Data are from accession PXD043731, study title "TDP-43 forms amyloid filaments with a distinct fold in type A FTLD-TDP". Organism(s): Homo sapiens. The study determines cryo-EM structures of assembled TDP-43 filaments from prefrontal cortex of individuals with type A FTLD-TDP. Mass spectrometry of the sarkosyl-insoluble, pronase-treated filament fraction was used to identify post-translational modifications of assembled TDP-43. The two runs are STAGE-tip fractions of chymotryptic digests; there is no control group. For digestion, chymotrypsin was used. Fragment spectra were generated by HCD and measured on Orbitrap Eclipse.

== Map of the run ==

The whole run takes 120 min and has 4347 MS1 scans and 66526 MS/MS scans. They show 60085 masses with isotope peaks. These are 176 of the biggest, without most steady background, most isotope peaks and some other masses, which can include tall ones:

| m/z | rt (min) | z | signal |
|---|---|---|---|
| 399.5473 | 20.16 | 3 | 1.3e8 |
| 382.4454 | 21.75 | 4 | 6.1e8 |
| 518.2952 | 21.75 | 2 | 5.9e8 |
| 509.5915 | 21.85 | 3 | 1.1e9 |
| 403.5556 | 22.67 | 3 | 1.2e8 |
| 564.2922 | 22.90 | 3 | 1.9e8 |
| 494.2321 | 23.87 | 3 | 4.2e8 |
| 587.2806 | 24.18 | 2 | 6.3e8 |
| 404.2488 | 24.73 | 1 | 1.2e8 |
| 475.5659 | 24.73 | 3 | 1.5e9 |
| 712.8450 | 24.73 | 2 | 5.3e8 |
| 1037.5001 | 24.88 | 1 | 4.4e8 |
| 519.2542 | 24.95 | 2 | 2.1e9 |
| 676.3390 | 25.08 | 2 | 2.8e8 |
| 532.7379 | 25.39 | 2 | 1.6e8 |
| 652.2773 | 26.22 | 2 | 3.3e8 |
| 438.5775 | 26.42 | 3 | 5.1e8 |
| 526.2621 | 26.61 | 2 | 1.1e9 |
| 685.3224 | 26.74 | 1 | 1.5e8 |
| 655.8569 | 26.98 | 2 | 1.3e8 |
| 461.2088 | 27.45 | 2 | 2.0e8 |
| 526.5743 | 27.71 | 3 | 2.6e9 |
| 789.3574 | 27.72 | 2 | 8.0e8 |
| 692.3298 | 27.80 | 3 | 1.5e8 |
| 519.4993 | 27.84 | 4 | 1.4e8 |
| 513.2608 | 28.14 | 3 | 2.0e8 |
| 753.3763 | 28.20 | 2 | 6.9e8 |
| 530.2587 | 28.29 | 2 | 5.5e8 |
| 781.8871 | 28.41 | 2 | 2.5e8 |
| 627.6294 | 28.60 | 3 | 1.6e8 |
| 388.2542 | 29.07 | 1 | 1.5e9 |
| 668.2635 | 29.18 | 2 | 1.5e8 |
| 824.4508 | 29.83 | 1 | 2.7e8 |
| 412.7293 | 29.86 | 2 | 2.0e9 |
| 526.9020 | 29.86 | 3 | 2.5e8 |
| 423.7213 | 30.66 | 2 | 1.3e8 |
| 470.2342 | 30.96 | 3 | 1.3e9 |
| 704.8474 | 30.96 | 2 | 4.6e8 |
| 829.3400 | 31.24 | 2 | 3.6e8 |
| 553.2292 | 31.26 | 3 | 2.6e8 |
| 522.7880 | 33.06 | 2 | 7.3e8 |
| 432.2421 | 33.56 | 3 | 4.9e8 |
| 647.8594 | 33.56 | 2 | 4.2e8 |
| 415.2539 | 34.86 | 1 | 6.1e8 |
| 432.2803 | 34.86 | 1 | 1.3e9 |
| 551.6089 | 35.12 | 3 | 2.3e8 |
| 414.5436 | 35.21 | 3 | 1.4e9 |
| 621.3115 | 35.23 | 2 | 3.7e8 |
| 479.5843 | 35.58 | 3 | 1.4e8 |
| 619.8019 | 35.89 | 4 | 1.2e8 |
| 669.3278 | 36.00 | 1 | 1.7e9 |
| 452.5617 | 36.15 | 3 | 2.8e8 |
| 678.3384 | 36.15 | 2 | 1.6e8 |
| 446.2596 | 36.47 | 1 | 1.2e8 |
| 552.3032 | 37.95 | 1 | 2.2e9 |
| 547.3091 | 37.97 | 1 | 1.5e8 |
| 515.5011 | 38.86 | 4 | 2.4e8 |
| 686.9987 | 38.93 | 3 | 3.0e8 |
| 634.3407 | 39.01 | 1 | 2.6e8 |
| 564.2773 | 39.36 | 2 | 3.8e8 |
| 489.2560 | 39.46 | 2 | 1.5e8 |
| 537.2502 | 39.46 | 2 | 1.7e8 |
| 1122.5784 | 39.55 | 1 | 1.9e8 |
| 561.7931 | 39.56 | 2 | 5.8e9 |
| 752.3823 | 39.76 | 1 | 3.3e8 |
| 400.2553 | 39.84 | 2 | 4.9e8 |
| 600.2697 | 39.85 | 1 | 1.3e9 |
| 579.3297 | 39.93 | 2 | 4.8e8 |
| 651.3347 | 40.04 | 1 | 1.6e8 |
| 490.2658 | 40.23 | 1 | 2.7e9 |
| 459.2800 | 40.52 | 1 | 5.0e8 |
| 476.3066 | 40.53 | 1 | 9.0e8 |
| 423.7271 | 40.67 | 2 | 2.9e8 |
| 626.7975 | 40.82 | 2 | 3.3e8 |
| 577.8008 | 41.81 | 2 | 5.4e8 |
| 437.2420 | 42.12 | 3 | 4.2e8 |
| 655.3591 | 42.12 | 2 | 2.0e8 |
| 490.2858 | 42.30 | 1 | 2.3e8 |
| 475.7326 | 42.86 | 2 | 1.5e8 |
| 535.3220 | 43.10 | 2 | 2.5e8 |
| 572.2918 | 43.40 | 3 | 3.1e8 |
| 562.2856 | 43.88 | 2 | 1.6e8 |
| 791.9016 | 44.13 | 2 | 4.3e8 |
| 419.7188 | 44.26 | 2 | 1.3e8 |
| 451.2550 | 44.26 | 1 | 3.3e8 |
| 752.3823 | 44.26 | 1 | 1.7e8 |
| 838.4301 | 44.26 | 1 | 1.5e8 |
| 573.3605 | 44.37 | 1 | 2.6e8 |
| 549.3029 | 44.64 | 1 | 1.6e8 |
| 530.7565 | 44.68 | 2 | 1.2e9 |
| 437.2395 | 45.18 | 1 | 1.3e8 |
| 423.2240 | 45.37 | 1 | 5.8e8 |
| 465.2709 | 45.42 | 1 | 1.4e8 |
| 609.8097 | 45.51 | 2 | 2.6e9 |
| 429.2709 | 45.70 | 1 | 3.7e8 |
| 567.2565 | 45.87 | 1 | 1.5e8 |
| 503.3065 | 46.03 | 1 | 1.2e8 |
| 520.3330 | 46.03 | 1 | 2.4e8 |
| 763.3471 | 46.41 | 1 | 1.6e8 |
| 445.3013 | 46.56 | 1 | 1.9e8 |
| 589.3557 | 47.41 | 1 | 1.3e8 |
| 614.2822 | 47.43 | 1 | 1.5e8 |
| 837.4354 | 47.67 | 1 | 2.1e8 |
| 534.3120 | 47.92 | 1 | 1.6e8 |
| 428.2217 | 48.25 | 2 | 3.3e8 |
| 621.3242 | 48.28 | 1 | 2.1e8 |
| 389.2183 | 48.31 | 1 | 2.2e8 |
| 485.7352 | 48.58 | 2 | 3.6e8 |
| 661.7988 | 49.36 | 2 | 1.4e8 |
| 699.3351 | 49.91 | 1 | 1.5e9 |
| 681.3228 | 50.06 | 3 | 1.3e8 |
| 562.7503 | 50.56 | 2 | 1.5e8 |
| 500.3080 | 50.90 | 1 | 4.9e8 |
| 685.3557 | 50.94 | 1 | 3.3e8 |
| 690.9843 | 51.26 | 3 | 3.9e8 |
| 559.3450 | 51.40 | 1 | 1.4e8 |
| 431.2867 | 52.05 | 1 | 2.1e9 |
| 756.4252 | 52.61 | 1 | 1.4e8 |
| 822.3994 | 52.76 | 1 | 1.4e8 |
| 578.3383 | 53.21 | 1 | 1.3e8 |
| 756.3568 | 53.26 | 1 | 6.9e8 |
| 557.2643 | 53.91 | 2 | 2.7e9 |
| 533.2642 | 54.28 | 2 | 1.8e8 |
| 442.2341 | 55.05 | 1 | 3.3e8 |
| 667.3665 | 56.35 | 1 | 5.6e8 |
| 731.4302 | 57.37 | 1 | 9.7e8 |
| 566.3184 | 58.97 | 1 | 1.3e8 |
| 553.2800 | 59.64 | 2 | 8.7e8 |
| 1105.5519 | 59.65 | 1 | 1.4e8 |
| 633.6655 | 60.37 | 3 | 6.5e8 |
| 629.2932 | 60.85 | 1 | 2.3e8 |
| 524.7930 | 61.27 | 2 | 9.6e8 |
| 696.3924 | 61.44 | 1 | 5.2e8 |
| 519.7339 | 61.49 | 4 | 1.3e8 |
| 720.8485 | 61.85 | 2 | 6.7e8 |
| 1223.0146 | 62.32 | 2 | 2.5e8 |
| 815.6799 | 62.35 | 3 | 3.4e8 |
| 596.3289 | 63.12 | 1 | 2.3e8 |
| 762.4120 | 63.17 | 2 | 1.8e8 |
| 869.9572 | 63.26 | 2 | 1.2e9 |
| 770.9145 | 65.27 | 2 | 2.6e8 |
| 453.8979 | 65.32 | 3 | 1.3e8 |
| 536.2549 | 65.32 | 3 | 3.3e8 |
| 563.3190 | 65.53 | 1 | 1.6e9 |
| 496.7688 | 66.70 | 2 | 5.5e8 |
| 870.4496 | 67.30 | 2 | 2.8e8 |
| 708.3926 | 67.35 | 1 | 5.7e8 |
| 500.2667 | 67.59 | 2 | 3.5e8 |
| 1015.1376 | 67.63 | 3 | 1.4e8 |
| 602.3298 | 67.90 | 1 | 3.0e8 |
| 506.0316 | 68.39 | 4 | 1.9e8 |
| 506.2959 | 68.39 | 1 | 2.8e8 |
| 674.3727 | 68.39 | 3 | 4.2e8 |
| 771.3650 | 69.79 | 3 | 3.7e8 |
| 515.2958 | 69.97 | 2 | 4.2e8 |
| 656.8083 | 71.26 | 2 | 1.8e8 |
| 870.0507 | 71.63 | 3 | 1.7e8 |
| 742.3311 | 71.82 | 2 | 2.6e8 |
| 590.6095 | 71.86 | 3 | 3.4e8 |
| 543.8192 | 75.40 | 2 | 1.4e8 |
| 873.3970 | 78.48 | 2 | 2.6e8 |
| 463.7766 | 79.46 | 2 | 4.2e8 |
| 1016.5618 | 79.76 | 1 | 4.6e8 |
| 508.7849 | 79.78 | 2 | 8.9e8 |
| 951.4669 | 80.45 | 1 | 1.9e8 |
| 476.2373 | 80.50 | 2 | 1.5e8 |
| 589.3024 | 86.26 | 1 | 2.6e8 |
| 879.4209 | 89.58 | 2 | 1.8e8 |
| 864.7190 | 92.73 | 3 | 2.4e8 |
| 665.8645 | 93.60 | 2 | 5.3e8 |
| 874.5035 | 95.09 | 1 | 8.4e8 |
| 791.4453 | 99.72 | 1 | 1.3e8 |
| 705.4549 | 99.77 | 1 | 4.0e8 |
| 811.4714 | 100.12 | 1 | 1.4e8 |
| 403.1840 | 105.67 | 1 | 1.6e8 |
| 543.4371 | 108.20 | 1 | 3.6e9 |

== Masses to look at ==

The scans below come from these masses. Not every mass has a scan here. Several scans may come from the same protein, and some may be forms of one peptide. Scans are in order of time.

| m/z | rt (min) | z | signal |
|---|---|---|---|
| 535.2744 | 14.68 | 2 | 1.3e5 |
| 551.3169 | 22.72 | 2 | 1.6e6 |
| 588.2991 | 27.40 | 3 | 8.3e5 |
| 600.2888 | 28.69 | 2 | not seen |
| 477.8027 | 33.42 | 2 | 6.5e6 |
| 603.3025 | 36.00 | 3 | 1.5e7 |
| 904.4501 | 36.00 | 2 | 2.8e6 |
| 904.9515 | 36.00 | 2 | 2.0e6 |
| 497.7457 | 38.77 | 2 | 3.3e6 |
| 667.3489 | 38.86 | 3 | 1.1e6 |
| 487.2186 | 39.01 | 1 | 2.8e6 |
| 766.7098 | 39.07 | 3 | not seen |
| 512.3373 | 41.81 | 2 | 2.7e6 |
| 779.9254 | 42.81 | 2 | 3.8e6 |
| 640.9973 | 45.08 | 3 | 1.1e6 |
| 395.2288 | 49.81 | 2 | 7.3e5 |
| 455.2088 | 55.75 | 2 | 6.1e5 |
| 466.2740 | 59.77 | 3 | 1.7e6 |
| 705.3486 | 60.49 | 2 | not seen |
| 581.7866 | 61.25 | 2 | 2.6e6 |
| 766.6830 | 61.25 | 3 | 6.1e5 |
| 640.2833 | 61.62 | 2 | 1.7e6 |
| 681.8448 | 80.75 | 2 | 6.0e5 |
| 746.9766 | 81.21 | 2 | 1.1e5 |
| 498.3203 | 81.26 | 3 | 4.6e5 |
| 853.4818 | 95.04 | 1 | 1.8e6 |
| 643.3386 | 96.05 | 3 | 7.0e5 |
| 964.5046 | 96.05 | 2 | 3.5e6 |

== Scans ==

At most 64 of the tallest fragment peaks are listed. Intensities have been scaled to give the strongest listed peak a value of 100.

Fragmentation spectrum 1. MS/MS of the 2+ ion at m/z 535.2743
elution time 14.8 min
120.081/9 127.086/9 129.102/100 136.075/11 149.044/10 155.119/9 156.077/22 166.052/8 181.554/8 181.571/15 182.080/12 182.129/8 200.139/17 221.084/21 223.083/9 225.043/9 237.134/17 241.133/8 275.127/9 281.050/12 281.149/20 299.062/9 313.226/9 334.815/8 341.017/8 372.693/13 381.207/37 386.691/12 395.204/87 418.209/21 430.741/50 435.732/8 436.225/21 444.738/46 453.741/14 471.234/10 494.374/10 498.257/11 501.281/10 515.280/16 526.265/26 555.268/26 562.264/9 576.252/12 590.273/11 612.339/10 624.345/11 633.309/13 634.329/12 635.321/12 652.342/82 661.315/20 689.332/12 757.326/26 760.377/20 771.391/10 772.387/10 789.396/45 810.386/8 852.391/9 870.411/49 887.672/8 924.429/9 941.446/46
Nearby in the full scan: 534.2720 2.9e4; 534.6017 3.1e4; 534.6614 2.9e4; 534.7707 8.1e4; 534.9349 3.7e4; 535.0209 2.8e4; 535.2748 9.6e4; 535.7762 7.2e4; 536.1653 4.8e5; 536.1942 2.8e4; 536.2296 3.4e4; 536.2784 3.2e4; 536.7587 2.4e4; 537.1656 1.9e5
Annotated peaks:
182.080	y(1) +Y
281.149	y(2) +V
418.209	y(3) +H
555.268	y(4) +H
757.326	y(6) +SD
870.411	y(7) +L
941.446	y(8) +A
200.139	b(2) +KA
313.226	b(3) +L
515.280	b(5) +SD
652.342	b(6) +H
789.396	b(7) +H
395.204	b(7)^2
444.738	b(8)^2 +V
852.391	y(7)-H2O
182.129	b(2)-H2O
498.257	b(5)-NH3
634.329	b(6)-H2O
635.321	b(6)-NH3
771.391	b(7)-H2O
386.691	b(7)-NH3^2
435.732	b(8)-H2O^2
436.225	b(8)-NH3^2
624.345	a(6)
526.265	parent-H2O^2
237.134	int(HV)
275.127	int(HH)
136.075	imm. Y
Hits:
#1 KALSDHHVY (confidence 99%)

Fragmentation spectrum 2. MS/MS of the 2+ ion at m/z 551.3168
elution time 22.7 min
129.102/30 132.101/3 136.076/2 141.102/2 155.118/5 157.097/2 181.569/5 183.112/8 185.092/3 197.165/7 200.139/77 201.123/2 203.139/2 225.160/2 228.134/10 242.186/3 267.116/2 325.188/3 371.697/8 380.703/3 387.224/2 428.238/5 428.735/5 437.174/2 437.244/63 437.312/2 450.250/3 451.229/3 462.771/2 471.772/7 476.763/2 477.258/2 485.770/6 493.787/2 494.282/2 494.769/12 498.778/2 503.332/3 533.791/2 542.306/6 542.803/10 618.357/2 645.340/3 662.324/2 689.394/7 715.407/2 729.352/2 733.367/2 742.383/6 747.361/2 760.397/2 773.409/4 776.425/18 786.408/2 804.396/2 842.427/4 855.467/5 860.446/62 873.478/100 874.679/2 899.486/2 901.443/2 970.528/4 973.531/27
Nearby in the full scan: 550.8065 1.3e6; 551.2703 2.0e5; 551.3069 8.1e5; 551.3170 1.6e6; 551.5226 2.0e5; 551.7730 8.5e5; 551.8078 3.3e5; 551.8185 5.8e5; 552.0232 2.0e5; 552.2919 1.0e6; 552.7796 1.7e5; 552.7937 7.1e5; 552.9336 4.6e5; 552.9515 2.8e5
Annotated peaks:
132.101	y(1) +L
203.139	y(2) +A
387.224	y(4) +PS
773.409	y(7) +ERT
860.446	y(8) +S
973.531	y(9) +I
242.186	b(2) +KI
715.407	b(6)
899.486	b(8) +PS
450.250	b(8)^2
970.528	b(9) +A
485.770	b(9)^2
842.427	y(8)-H2O
225.160	b(2)-NH3
476.763	b(9)-H2O^2
477.258	b(9)-NH3^2
542.306	parent-H2O^2
542.803	parent-NH3^2
Hits:
#1 KISERTPSAL (confidence 99%)

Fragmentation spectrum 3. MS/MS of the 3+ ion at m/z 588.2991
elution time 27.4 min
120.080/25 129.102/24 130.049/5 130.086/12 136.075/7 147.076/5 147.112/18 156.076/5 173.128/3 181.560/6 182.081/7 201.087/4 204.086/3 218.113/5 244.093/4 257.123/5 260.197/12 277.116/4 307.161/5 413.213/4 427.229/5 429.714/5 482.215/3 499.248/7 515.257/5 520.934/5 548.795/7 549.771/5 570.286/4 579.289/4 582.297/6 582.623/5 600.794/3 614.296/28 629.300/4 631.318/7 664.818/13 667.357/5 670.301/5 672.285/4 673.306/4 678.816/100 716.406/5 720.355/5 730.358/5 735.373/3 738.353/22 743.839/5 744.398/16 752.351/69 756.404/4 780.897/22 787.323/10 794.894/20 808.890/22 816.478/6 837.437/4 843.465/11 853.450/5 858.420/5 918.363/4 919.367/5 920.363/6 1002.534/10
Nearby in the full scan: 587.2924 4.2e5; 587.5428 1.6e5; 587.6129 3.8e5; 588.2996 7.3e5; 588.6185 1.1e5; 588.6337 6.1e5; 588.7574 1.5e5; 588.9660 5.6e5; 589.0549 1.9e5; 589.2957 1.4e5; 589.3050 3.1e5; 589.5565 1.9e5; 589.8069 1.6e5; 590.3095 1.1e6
Annotated peaks:
147.112	y(1) +K
260.197	y(2) +I
837.437	y(7)
307.161	b(5)^2
499.248	b(10)^2
549.771	b(11)^2 +T
614.296	b(12)^2 +E
678.816	b(13)^2 +E
752.351	b(14)^2 +F
808.890	b(15)^2 +I
129.102	y(1)-H2O
130.086	y(1)-NH3
794.894	y(15)-H2O^2
670.301	b(13)-NH3^2
743.839	b(14)-NH3^2
582.297	parent-H2O^3
582.623	parent-NH3^3
277.116	int(EF)
120.080	imm. F
Hits:
#1 RGQRDNAGAATEEFIK (confidence 99%)

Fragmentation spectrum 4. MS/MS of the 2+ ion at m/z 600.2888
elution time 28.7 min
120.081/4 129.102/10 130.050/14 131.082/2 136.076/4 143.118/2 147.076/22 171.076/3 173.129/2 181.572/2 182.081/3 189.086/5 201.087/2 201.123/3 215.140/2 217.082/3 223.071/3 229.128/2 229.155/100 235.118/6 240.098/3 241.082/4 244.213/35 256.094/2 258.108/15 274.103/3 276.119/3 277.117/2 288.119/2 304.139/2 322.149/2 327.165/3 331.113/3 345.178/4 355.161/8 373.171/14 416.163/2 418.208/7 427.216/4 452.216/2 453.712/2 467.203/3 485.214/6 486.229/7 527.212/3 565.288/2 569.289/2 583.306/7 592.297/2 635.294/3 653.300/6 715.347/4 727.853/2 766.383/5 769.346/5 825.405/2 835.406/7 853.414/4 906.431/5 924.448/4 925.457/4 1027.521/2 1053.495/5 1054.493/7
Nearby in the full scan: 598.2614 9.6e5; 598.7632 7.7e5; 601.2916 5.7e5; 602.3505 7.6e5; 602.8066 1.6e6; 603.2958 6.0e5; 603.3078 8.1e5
Annotated peaks:
147.076	y(1) +Q
276.119	y(2) +E
235.118	b(2) +PH
322.149	b(3) +S
485.214	b(4) +Y
653.300	b(6) +PA
766.383	b(7) +L
853.414	b(8) +S
427.216	b(8)^2
924.448	b(9) +A
1053.495	b(10) +E
130.050	y(1)-NH3
258.108	y(2)-H2O
304.139	b(3)-H2O
467.203	b(4)-H2O
635.294	b(6)-H2O
835.406	b(8)-H2O
418.208	b(8)-H2O^2
906.431	b(9)-H2O
288.119	int(SAE)
569.289	int(PALSAE)
136.076	imm. Y
925.457	b(9) iso1
Hits:
#1 PHSYPALSAEQ (confidence 99%)

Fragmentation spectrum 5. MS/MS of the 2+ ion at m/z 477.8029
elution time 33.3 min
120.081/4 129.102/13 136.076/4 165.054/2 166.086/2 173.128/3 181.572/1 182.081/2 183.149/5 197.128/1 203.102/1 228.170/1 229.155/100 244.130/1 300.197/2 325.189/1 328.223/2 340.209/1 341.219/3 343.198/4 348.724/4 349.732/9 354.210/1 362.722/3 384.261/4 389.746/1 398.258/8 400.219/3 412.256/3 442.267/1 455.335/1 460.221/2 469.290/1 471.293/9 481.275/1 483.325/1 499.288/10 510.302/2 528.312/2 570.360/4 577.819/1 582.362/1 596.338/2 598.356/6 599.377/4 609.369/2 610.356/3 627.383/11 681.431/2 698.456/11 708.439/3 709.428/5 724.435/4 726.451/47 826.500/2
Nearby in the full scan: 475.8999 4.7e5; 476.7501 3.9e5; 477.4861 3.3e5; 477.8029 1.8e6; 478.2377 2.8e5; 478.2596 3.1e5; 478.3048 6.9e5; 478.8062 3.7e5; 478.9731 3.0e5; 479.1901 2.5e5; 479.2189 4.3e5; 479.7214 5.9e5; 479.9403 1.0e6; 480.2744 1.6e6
Annotated peaks:
229.155	y(2) +PL
328.223	y(3) +V
826.500	y(8)
228.170	b(2) +KV
343.198	b(3) +D
471.293	b(4) +K
528.312	b(5) +G
627.383	b(6) +V
726.451	b(7) +V
412.256	b(8)^2 +P
325.189	b(3)-H2O
510.302	b(5)-H2O
609.369	b(6)-H2O
610.356	b(6)-NH3
708.439	b(7)-H2O
709.428	b(7)-NH3
698.456	a(7)
469.290	parent-NH3^2
197.128	int(VP)
244.130	int(DK)
384.261	int(KGVV)
400.219	int(VDKG)
Hits:
#1 KVDKGVVPL (confidence 99%)

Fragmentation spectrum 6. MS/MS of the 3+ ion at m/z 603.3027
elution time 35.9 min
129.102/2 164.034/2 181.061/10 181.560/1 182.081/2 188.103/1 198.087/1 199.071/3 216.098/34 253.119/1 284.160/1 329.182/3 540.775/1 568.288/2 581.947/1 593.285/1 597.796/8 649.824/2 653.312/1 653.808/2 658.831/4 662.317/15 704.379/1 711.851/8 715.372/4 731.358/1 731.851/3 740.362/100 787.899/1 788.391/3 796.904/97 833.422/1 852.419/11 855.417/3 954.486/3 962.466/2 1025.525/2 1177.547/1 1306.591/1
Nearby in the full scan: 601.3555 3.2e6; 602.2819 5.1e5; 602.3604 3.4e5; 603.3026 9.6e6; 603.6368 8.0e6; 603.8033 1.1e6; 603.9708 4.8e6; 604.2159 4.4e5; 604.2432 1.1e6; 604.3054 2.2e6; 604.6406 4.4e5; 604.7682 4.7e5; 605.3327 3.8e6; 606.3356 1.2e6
Annotated peaks:
182.081	y(1) +Y
540.775	y(8)^2
597.796	y(9)^2 +N
662.317	y(10)^2 +E
711.851	y(11)^2 +V
740.362	y(12)^2 +G
796.904	y(13)^2 +I
216.098	b(2) +SQ
329.182	b(3) +I
704.379	y(5)-NH3
833.422	y(6)-NH3
962.466	y(7)-NH3
1306.591	y(10)-NH3
653.312	y(10)-H2O^2
653.808	y(10)-NH3^2
731.358	y(12)-H2O^2
731.851	y(12)-NH3^2
787.899	y(13)-H2O^2
788.391	y(13)-NH3^2
852.419	y(14)-NH3^2
198.087	b(2)-H2O
199.071	b(2)-NH3
188.103	a(2)
Hits:
#1 SQIGVENTEENRRLY (confidence 99%)

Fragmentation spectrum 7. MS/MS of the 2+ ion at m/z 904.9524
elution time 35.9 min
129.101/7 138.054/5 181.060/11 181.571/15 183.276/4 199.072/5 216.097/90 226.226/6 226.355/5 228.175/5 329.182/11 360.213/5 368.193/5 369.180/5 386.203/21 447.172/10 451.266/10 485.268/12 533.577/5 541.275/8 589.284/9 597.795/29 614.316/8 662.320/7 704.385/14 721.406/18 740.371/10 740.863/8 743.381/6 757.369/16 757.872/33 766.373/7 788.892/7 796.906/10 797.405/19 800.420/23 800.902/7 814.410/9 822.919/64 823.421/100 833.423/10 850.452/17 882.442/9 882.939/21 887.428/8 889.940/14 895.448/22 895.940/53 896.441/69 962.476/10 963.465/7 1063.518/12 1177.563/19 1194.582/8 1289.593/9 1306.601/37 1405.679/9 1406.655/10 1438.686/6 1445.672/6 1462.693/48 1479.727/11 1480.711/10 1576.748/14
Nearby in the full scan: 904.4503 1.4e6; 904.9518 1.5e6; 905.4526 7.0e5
Annotated peaks:
451.266	y(3) +RLY
721.406	y(5) +NR
850.452	y(6) +E
1194.582	y(9) +NTE
597.795	y(9)^2
662.320	y(10)^2 +E
1479.727	y(12) +GV
740.371	y(12)^2
796.906	y(13)^2 +I
216.097	b(2) +SQ
329.182	b(3) +I
386.203	b(4) +G
485.268	b(5) +V
614.316	b(6) +E
757.369	b(13)^2
704.385	y(5)-NH3
833.423	y(6)-NH3
962.476	y(7)-NH3
1063.518	y(8)-NH3
1177.563	y(9)-NH3
589.284	y(9)-NH3^2
1306.601	y(10)-NH3
1405.679	y(11)-NH3
1462.693	y(12)-NH3
199.072	b(2)-NH3
368.193	b(4)-H2O
369.180	b(4)-NH3
895.448	parent-H2O^2
895.940	parent-NH3^2
757.872	b(13)^2 iso1
797.405	y(13)^2 iso1
896.441	parent-NH3^2 iso1
Hits:
#1 SQIGVENTEENRRLY with an M+1 precursor (confidence 99%)

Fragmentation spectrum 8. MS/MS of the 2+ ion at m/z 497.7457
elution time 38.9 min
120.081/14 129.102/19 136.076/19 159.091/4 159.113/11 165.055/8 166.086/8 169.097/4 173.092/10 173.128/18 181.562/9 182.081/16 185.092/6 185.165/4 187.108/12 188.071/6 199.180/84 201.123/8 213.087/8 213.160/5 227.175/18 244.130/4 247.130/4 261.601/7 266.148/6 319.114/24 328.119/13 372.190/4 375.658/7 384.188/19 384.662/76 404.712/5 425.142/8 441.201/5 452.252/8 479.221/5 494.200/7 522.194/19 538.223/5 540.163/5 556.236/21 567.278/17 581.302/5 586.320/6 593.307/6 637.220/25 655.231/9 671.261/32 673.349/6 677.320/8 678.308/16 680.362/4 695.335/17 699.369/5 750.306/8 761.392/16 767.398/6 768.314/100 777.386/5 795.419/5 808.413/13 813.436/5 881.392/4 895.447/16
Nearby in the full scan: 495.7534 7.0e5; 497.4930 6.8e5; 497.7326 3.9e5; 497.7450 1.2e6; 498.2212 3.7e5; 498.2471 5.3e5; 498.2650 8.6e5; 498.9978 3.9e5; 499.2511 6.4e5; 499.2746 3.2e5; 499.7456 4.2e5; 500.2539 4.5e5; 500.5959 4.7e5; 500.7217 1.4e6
Annotated peaks:
247.130	y(2) +DL
384.188	y(3) +H
556.236	y(5) +GD
671.261	y(6) +D
768.314	y(7) +P
384.662	y(7)^2
881.392	y(8) +L
441.201	y(8)^2
227.175	b(2) +IL
538.223	y(5)-H2O
750.306	y(7)-H2O
375.658	y(7)-H2O^2
199.180	a(2)
185.092	int(PD-CO)
213.087	int(PD)
425.142	int(DGDH)
522.194	int(PDGDH)
637.220	int(PDGDHD)
Hits:
#1 ILPDGDHDL (confidence 99%)

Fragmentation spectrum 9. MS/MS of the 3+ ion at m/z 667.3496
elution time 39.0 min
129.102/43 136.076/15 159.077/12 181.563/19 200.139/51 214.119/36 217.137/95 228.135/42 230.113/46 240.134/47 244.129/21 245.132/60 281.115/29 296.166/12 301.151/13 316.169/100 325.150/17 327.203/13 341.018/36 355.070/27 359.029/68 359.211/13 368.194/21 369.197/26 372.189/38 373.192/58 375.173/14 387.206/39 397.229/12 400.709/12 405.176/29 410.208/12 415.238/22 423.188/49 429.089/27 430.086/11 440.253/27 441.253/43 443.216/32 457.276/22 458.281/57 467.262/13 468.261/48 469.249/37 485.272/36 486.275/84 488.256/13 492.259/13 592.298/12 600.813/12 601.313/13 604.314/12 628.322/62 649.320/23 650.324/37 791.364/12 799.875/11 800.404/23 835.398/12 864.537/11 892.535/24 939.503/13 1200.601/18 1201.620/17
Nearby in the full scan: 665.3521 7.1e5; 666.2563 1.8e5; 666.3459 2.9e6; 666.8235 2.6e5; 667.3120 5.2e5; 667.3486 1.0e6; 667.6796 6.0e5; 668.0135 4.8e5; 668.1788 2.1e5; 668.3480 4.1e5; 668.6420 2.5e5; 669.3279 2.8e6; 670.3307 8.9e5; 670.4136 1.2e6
Annotated peaks: none
Hits: no confident match

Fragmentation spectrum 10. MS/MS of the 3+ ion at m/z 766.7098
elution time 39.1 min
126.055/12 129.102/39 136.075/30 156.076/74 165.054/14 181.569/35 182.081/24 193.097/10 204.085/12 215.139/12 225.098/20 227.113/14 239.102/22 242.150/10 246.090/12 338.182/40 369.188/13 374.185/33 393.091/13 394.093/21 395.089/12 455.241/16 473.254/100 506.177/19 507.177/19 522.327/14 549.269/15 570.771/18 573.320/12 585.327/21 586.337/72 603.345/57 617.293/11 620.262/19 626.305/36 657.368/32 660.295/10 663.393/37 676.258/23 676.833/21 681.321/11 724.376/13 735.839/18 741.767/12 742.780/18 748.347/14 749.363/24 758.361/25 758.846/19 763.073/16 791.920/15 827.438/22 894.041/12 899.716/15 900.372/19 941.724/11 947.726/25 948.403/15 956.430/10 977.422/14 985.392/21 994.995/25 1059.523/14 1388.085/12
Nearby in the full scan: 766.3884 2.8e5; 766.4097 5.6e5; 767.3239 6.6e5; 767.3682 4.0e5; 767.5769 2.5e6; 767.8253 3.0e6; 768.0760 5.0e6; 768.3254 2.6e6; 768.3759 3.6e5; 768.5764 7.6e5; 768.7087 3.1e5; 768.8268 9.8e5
Annotated peaks:
182.081	y(1) +Y
239.102	y(2) +G
985.392	y(10)
663.393	b(7)
573.320	b(11)^2
657.368	b(13)^2 +PA
791.920	b(16)^2 +PGD
827.438	b(17)^2 +A
994.995	b(20)^2 +YGD
136.075	imm. Y
Hits:
#1 LRAPPGAPEKQPAPGDAYGDAGY (confidence 90%)

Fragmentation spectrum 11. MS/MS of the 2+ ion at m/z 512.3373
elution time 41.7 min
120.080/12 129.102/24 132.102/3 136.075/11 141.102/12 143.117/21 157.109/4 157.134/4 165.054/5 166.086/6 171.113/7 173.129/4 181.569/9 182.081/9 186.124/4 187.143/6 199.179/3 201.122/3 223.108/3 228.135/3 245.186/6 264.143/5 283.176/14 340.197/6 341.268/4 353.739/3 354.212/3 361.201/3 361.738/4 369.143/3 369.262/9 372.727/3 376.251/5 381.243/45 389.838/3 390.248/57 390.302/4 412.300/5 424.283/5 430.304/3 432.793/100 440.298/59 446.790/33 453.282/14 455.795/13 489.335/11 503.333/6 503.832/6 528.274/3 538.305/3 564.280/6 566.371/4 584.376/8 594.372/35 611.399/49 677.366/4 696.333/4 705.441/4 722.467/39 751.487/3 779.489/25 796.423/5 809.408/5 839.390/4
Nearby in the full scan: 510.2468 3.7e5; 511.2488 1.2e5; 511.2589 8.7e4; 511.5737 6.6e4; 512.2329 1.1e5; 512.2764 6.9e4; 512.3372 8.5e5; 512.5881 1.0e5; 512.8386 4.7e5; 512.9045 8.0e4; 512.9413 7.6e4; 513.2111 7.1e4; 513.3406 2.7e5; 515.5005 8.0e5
Annotated peaks:
132.102	y(1) +L
245.186	y(2) +I
430.304	y(4) +KG
584.376	y(6) +PG
369.262	b(3) +RIV
440.298	b(4) +A
594.372	b(6) +PG
722.467	b(7) +K
361.738	b(7)^2
779.489	b(8) +G
390.248	b(8)^2
446.790	b(9)^2 +I
705.441	b(7)-NH3
381.243	b(8)-H2O^2
341.268	a(3)
412.300	a(4)
503.333	parent-H2O^2
143.117	int(VA-CO)
171.113	int(VA)
186.124	int(GK)
283.176	int(PGK)
340.197	int(PGKG)
354.212	int(APGK)
453.282	int(PGKGI)
503.832	parent-H2O^2 iso1
Hits:
#1 RIVAPGKGIL (confidence 99%)

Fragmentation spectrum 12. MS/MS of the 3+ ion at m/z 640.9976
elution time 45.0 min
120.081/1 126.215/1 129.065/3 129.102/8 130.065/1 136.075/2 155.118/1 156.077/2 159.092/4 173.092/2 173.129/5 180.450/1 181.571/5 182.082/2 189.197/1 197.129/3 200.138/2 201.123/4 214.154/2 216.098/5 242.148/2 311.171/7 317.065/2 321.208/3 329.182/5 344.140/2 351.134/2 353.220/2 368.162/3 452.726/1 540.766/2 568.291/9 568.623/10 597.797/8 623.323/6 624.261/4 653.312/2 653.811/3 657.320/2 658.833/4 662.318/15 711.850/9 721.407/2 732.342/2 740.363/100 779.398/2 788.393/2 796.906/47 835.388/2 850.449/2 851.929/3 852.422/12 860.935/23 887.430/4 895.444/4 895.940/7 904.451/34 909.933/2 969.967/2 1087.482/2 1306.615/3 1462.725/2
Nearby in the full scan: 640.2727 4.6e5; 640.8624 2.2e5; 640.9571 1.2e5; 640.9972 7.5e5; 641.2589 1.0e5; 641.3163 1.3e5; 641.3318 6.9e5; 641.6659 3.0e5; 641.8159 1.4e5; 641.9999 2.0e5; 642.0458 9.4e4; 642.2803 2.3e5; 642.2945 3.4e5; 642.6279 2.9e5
Against scan 6, the neutral mass is about 113.08 Da heavier. Shared peaks include scan 6's y(1), y(9)^2, y(10)^2, y(11)^2, y(12)^2 and y(13)^2. Shifted by that mass: scan 6's b(2) to 329.182 (b(3) here).
Annotated peaks:
182.082	y(1) +Y
721.407	y(5)
850.449	y(6) +E
597.797	y(9)^2 +NTE
662.318	y(10)^2 +E
711.850	y(11)^2 +V
740.363	y(12)^2 +G
796.906	y(13)^2 +I
860.935	y(14)^2 +Q
904.451	y(15)^2 +S
201.123	b(2) +LS
329.182	b(3) +Q
1306.615	y(10)-NH3
653.312	y(10)-H2O^2
653.811	y(10)-NH3^2
788.393	y(13)-NH3^2
851.929	y(14)-H2O^2
852.422	y(14)-NH3^2
895.444	y(15)-H2O^2
895.940	y(15)-NH3^2
311.171	b(3)-H2O
173.129	a(2)
214.154	int(QI-CO)
216.098	int(SQ)
242.148	int(QI)
136.075	imm. Y
Hits:
#1 LSQIGVENTEENRRLY (confidence 99%)

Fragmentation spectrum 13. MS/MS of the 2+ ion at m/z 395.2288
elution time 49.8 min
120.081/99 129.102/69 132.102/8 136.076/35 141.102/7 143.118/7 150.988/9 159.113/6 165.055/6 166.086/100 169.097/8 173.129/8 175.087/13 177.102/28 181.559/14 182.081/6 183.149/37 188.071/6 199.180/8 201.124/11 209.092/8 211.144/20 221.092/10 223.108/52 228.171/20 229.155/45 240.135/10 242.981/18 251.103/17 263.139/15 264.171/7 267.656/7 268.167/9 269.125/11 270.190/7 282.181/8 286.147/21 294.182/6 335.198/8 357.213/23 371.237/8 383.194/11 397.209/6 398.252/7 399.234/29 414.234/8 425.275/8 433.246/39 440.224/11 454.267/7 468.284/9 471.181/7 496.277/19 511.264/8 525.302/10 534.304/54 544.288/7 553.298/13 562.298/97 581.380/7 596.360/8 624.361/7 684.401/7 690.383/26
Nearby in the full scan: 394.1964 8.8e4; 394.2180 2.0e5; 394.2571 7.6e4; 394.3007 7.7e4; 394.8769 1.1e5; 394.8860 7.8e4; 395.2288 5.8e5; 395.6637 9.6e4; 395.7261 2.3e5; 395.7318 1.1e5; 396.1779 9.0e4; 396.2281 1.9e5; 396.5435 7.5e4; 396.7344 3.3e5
Annotated peaks:
166.086	y(1) +F
433.246	y(4) +GPL
690.383	y(6) +KE
228.171	b(2) +VK
357.213	b(3) +E
414.234	b(4) +G
211.144	b(2)-NH3
397.209	b(4)-NH3
268.167	int(GPL)
120.081	imm. F
Hits:
#1 VKEGPLF (confidence 55%)
#2 VKEPLGF (confidence 15%)
More than one sequence is compatible with the scan.

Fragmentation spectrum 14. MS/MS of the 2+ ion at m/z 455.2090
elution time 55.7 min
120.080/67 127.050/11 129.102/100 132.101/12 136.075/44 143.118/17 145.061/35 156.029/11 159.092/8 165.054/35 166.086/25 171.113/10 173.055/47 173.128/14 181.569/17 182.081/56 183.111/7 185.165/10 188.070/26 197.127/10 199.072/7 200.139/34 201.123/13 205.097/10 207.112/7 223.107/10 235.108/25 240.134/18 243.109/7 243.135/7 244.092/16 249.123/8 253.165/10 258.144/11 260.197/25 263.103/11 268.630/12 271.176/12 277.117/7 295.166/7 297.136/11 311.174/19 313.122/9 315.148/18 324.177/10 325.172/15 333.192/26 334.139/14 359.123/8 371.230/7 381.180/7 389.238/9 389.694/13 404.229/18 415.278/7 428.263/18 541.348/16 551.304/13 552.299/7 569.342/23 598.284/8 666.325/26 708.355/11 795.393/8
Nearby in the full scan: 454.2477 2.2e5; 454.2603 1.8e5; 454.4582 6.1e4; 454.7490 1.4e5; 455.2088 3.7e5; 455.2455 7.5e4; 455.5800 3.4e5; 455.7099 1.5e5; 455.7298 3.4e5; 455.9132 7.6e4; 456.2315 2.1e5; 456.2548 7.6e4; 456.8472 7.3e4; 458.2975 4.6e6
Annotated peaks:
205.097	y(1) +W
333.192	y(2) +K
404.229	y(3) +A
666.325	y(5) +DF
173.055	b(2) +DG
244.092	b(3) +A
359.123	b(4) +D
145.061	a(2)
334.139	int(ADF)
120.080	imm. F
159.092	imm. W
Hits:
#1 DGADFAKW (confidence 99%)

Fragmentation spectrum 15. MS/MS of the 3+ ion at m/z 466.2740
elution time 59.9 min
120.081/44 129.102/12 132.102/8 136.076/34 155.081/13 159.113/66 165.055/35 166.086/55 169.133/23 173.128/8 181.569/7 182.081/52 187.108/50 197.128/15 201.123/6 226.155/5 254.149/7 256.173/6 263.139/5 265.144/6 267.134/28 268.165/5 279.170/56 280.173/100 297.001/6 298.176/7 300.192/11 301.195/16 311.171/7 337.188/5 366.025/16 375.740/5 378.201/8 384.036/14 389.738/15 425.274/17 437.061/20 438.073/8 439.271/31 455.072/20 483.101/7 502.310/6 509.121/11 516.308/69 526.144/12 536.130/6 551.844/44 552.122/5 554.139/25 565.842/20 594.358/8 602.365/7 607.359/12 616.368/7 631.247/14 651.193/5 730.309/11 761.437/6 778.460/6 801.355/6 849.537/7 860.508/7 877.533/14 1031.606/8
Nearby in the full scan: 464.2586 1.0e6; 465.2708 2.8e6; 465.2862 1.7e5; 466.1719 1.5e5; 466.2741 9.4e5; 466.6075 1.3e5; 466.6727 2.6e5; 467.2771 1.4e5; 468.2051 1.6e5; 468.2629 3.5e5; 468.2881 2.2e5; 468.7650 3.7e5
Annotated peaks:
166.086	y(1) +F
267.134	y(2) +T
778.460	b(7)
389.738	b(7)^2
877.533	b(8) +V
439.271	b(8)^2
1031.606	b(10) +PG
516.308	b(10)^2
565.842	b(11)^2 +V
616.368	b(12)^2 +T
761.437	b(7)-NH3
860.508	b(8)-NH3
607.359	b(12)-H2O^2
849.537	a(8)
254.149	int(VPG)
268.165	int(PAV)
298.176	int(TVP)
120.081	imm. F
Hits:
#1 RRTVPPAVPGVTF (confidence 90%)

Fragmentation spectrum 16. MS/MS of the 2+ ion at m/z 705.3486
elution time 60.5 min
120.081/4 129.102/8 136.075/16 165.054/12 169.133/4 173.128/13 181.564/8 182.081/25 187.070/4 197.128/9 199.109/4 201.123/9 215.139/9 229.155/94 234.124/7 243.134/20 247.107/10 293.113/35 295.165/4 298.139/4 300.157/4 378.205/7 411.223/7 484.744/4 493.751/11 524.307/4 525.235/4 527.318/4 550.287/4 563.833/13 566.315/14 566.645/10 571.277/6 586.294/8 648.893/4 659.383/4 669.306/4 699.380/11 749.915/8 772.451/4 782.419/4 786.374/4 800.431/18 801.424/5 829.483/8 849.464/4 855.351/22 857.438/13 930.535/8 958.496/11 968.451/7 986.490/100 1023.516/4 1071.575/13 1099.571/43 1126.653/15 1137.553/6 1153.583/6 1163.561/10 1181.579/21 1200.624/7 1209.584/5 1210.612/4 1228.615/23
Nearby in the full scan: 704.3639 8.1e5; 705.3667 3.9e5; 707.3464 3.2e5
Annotated peaks:
182.081	y(1) +Y
1209.584	y(10)
201.123	b(2) +SL
586.294	b(5) +NRD
699.380	b(6) +L
800.431	b(7) +T
857.438	b(8) +G
986.490	b(9) +E
493.751	b(9)^2
1099.571	b(10) +L
550.287	b(10)^2
1228.615	b(11) +E
293.113	y(2)-H2O
298.139	b(3)-NH3
782.419	b(7)-H2O
484.744	b(9)-H2O^2
1210.612	b(11)-H2O
173.128	a(2)
958.496	a(9)
1071.575	a(10)
1200.624	a(11)
187.070	int(GE)
197.128	int(LT-H2O)
215.139	int(LT)
243.134	int(EL)
300.157	int(GEL)
136.075	imm. Y
Hits:
#1 SLNRDLTGELEY (confidence 99%)

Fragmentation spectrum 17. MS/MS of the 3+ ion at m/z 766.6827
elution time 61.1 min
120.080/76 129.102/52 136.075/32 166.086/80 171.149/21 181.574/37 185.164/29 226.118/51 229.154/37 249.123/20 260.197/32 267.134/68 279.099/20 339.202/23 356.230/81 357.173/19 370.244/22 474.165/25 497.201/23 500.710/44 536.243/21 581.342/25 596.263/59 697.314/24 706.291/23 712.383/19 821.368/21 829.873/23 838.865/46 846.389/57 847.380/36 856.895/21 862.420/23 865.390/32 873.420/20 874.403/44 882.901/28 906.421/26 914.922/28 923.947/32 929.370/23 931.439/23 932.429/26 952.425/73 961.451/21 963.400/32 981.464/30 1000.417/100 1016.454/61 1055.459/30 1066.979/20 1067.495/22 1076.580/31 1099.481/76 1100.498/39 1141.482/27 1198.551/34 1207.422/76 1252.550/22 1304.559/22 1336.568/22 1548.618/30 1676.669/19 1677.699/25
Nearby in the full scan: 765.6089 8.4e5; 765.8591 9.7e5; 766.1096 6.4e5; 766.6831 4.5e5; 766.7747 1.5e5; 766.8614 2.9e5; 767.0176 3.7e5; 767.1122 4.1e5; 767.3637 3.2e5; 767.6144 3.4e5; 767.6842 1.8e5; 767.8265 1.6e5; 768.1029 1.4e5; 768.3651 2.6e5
Annotated peaks:
166.086	y(1) +F
267.134	y(2) +T
356.230	b(3) +KNI
581.342	b(5) +PQ
712.383	b(6) +M
846.389	b(14)^2
952.425	b(16)^2 +PD
1016.454	b(17)^2 +Q
1066.979	b(18)^2 +T
249.123	y(2)-H2O
874.403	y(7)-H2O
963.400	y(16)-NH3^2
226.118	b(2)-NH3
339.202	b(3)-NH3
120.080	imm. F
Hits:
#1 KNIPQMSFDDTEREPDQTF (confidence 90%)

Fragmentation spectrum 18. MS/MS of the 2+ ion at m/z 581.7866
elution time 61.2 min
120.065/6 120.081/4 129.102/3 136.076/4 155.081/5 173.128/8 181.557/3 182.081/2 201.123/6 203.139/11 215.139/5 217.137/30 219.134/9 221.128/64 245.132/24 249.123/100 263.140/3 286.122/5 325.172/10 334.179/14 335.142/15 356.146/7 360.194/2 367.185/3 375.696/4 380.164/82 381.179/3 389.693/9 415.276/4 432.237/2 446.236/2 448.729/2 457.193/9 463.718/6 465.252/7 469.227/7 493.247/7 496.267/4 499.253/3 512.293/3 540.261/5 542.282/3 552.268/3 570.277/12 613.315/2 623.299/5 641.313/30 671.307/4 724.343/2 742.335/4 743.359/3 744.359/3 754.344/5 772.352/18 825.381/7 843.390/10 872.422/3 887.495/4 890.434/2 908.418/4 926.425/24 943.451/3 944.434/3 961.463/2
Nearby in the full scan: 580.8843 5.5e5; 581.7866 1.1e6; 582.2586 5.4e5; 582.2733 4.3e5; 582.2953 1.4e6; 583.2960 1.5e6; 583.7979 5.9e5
Annotated peaks:
120.065	y(1) +T
219.134	y(2) +V
457.193	b(4)
570.277	b(5) +I
641.313	b(6) +A
772.352	b(7) +M
843.390	b(8) +A
944.434	b(9) +T
201.123	y(2)-H2O
552.268	b(5)-H2O
623.299	b(6)-H2O
754.344	b(7)-H2O
825.381	b(8)-H2O
926.425	b(9)-H2O
542.282	a(5)
613.315	a(6)
744.359	a(7)
356.146	int(PEE)
469.227	int(PEEI)
540.261	int(PEEIA)
671.307	int(PEEIAM)
Hits:
#1 TPEEIAMATVT (confidence 99%)

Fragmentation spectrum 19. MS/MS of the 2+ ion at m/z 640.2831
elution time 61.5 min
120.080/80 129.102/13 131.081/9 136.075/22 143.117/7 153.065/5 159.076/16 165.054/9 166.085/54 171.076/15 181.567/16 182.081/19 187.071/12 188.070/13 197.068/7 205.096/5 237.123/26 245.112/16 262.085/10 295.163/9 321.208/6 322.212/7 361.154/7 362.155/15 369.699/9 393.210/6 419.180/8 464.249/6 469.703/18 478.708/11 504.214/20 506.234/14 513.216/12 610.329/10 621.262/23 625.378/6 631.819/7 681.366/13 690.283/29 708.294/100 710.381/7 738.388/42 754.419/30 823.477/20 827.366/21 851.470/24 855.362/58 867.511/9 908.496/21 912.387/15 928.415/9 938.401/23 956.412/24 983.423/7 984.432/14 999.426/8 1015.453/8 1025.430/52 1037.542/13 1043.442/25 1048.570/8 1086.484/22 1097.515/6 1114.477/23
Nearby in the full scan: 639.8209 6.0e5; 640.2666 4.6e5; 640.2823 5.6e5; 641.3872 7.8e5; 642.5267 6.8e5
Annotated peaks:
166.085	y(1) +F
237.123	y(2) +A
506.234	b(4)
621.262	b(5) +D
708.294	b(6) +S
855.362	b(7) +F
956.412	b(8) +T
478.708	b(8)^2
1043.442	b(9) +S
1114.477	b(10) +A
690.283	b(6)-H2O
419.180	b(7)-H2O^2
938.401	b(8)-H2O
469.703	b(8)-H2O^2
1025.430	b(9)-H2O
513.216	b(9)-H2O^2
827.366	a(7)
928.415	a(8)
1015.453	a(9)
1086.484	a(10)
131.081	int(SA-CO)
159.076	int(SA)
187.071	int(AD)
120.080	imm. F
136.075	imm. Y
Hits:
#1 RYADDSFTSAF (confidence 99%)

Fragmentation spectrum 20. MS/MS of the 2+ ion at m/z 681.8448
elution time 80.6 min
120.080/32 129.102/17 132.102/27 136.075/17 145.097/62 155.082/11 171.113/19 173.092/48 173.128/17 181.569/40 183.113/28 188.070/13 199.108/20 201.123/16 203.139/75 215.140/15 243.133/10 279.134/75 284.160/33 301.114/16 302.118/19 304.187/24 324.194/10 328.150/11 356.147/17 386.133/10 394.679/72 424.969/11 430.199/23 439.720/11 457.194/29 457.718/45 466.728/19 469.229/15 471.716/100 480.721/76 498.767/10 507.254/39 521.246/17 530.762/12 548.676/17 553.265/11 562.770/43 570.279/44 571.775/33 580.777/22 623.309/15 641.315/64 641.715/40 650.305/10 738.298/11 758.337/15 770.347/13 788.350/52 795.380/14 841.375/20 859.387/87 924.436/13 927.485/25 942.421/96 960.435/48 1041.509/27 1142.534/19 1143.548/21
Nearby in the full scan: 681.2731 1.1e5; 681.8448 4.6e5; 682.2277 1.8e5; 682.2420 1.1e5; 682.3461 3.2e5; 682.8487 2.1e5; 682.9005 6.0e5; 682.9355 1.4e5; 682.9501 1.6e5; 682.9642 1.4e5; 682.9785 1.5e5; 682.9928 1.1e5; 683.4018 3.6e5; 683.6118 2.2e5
Against scan 18, this peptide measures about 200.12 Da heavier. Shared peaks include that scan's b(4), b(5) and b(6).
Annotated peaks:
132.102	y(1) +L
203.139	y(2) +A
304.187	y(3) +T
199.108	b(2) +TP
328.150	b(3) +E
457.194	b(4) +E
570.279	b(5) +I
641.315	b(6) +A
788.350	b(7) +M(ox)
859.387	b(8) +A
960.435	b(9) +T
623.309	b(6)-H2O
770.347	b(7)-H2O
841.375	b(8)-H2O
942.421	b(9)-H2O
1142.534	b(11)-H2O
171.113	a(2)
356.147	int(PEE)
469.229	int(PEEI)
Hits:
#1 TPEEIAM(ox)ATVTAL (confidence 99%)

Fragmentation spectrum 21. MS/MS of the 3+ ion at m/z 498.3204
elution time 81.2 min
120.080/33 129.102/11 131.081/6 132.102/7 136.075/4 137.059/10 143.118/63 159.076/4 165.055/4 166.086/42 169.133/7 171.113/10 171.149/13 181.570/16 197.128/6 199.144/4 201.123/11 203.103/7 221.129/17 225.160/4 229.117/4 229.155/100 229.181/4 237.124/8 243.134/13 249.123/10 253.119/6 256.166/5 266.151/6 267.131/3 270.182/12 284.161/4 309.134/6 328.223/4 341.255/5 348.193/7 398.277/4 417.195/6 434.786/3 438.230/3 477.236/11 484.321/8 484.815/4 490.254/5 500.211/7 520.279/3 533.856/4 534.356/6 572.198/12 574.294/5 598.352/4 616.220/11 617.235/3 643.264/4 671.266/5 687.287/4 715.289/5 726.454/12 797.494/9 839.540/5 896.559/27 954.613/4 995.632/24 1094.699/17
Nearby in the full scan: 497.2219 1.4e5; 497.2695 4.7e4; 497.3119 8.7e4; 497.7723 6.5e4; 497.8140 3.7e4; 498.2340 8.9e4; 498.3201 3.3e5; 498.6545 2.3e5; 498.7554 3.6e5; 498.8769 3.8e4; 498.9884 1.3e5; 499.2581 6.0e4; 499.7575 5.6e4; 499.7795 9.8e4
Annotated peaks:
132.102	y(1) +L
229.155	y(2) +P
328.223	y(3) +V
171.113	b(2) +GI
270.182	b(3) +V
143.118	a(2)
256.166	int(VVG)
341.255	int(IKV)
398.277	int(VGIK)
Hits:
#1 GIVVGIKVDKGVVPL (confidence 99%)

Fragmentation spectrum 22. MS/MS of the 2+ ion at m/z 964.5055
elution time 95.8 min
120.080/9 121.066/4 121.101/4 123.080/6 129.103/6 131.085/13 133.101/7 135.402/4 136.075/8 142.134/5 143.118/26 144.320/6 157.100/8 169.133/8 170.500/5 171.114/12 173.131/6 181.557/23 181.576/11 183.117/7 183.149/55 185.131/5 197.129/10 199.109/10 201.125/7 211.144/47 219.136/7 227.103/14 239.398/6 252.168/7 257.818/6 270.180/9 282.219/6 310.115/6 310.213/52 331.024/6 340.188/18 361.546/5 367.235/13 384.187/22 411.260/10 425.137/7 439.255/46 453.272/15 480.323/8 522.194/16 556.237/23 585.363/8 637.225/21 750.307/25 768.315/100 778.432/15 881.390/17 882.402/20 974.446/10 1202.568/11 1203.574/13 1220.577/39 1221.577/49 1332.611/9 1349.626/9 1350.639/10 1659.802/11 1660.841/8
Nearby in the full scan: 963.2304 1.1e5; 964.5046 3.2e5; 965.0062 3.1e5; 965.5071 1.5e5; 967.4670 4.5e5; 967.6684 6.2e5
Compared with scan 8, this peptide measures about 933.52 Da heavier. Recurring here: that scan's y(3), y(5), y(7) and y(8).
Annotated peaks:
384.187	y(3) +HDL
556.237	y(5) +GD
768.315	y(7) +PD
881.390	y(8) +L
1220.577	y(11) +PEI
1349.626	y(12) +E
171.114	b(2) +GI
270.180	b(3) +V
367.235	b(4) +P
480.323	b(5) +I
750.307	y(7)-H2O
1202.568	y(11)-H2O
252.168	b(3)-H2O
143.118	a(2)
310.115	int(GDH)
310.213	int(IVP)
340.188	int(PEI)
439.255	int(PIVE)
453.272	int(PEIL)
522.194	int(PDGDH)
637.225	int(PDGDHD)
1203.574	y(11)-H2O iso1
1221.577	y(11) iso1
1350.639	y(12) iso1
Hits:
#1 GIVPIVEPEILPDGDHDL (confidence 99%)

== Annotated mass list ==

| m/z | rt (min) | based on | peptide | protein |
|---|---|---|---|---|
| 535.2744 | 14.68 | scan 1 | KALSDHHVY | ALDOC |
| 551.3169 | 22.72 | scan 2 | KISERTPSAL | ALDOC |
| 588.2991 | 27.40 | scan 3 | RGQRDNAGAATEEFIK | ALDOC |
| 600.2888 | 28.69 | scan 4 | PHSYPALSAEQ | ALDOC |
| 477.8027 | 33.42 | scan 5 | KVDKGVVPL | ALDOC (or a close relative) |
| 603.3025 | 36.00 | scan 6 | SQIGVENTEENRRLY | ALDOC |
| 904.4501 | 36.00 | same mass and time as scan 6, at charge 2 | SQIGVENTEENRRLY | ALDOC |
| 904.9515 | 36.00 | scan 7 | SQIGVENTEENRRLY with an M+1 precursor | ALDOC |
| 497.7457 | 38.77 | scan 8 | ILPDGDHDL | ALDOC (or a close relative) |
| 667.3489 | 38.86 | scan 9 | unknown | - |
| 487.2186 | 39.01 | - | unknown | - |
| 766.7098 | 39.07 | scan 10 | LRAPPGAPEKQPAPGDAYGDAGY | SYP |
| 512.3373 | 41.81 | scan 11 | RIVAPGKGIL | ALDOC (or a close relative) |
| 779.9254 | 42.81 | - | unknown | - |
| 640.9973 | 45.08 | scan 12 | LSQIGVENTEENRRLY | ALDOC |
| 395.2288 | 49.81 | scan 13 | VKEGPLF (uncertain) | - |
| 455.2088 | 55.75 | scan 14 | DGADFAKW | ALDOC (or a close relative) |
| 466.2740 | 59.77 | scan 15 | RRTVPPAVPGVTF | ALDOC |
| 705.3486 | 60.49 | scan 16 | SLNRDLTGELEY | PITHD1 |
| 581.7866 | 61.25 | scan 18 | TPEEIAMATVT | ALDOC |
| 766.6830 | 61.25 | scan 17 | KNIPQMSFDDTEREPDQTF | PITHD1 |
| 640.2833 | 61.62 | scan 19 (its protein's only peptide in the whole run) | RYADDSFTSAF | RAB3C (rests on one peptide) |
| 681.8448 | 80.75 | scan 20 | TPEEIAM(ox)ATVTAL | ALDOC |
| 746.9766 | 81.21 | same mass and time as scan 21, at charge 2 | GIVVGIKVDKGVVPL | ALDOC |
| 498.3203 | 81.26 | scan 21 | GIVVGIKVDKGVVPL | ALDOC |
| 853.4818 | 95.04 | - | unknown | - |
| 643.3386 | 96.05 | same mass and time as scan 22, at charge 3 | GIVPIVEPEILPDGDHDL | ALDOC (or a close relative) |
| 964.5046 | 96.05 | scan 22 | GIVPIVEPEILPDGDHDL | ALDOC (or a close relative) |

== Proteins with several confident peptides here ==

- Scans 1, 2, 3, 4, 5, 6, 7, 8, 11, 12, 14, 15, 18, 20, 21 and 22: 15 peptides of Fructose-bisphosphate aldolase C (ALDOC, P09972). These scans cover residues 2-12, 22-31, 44-59, 102-116, 141-148, 153-162, 182-199, 215-223, 245-270 and 315-330 of its 364 residues. 5 of the peptides could also come from a close relative.
- Scans 16 and 17: 2 peptides of PITH domain-containing protein 1 (PITHD1, Q9GZP4). These scans cover residues 109-139 of its 211 residues.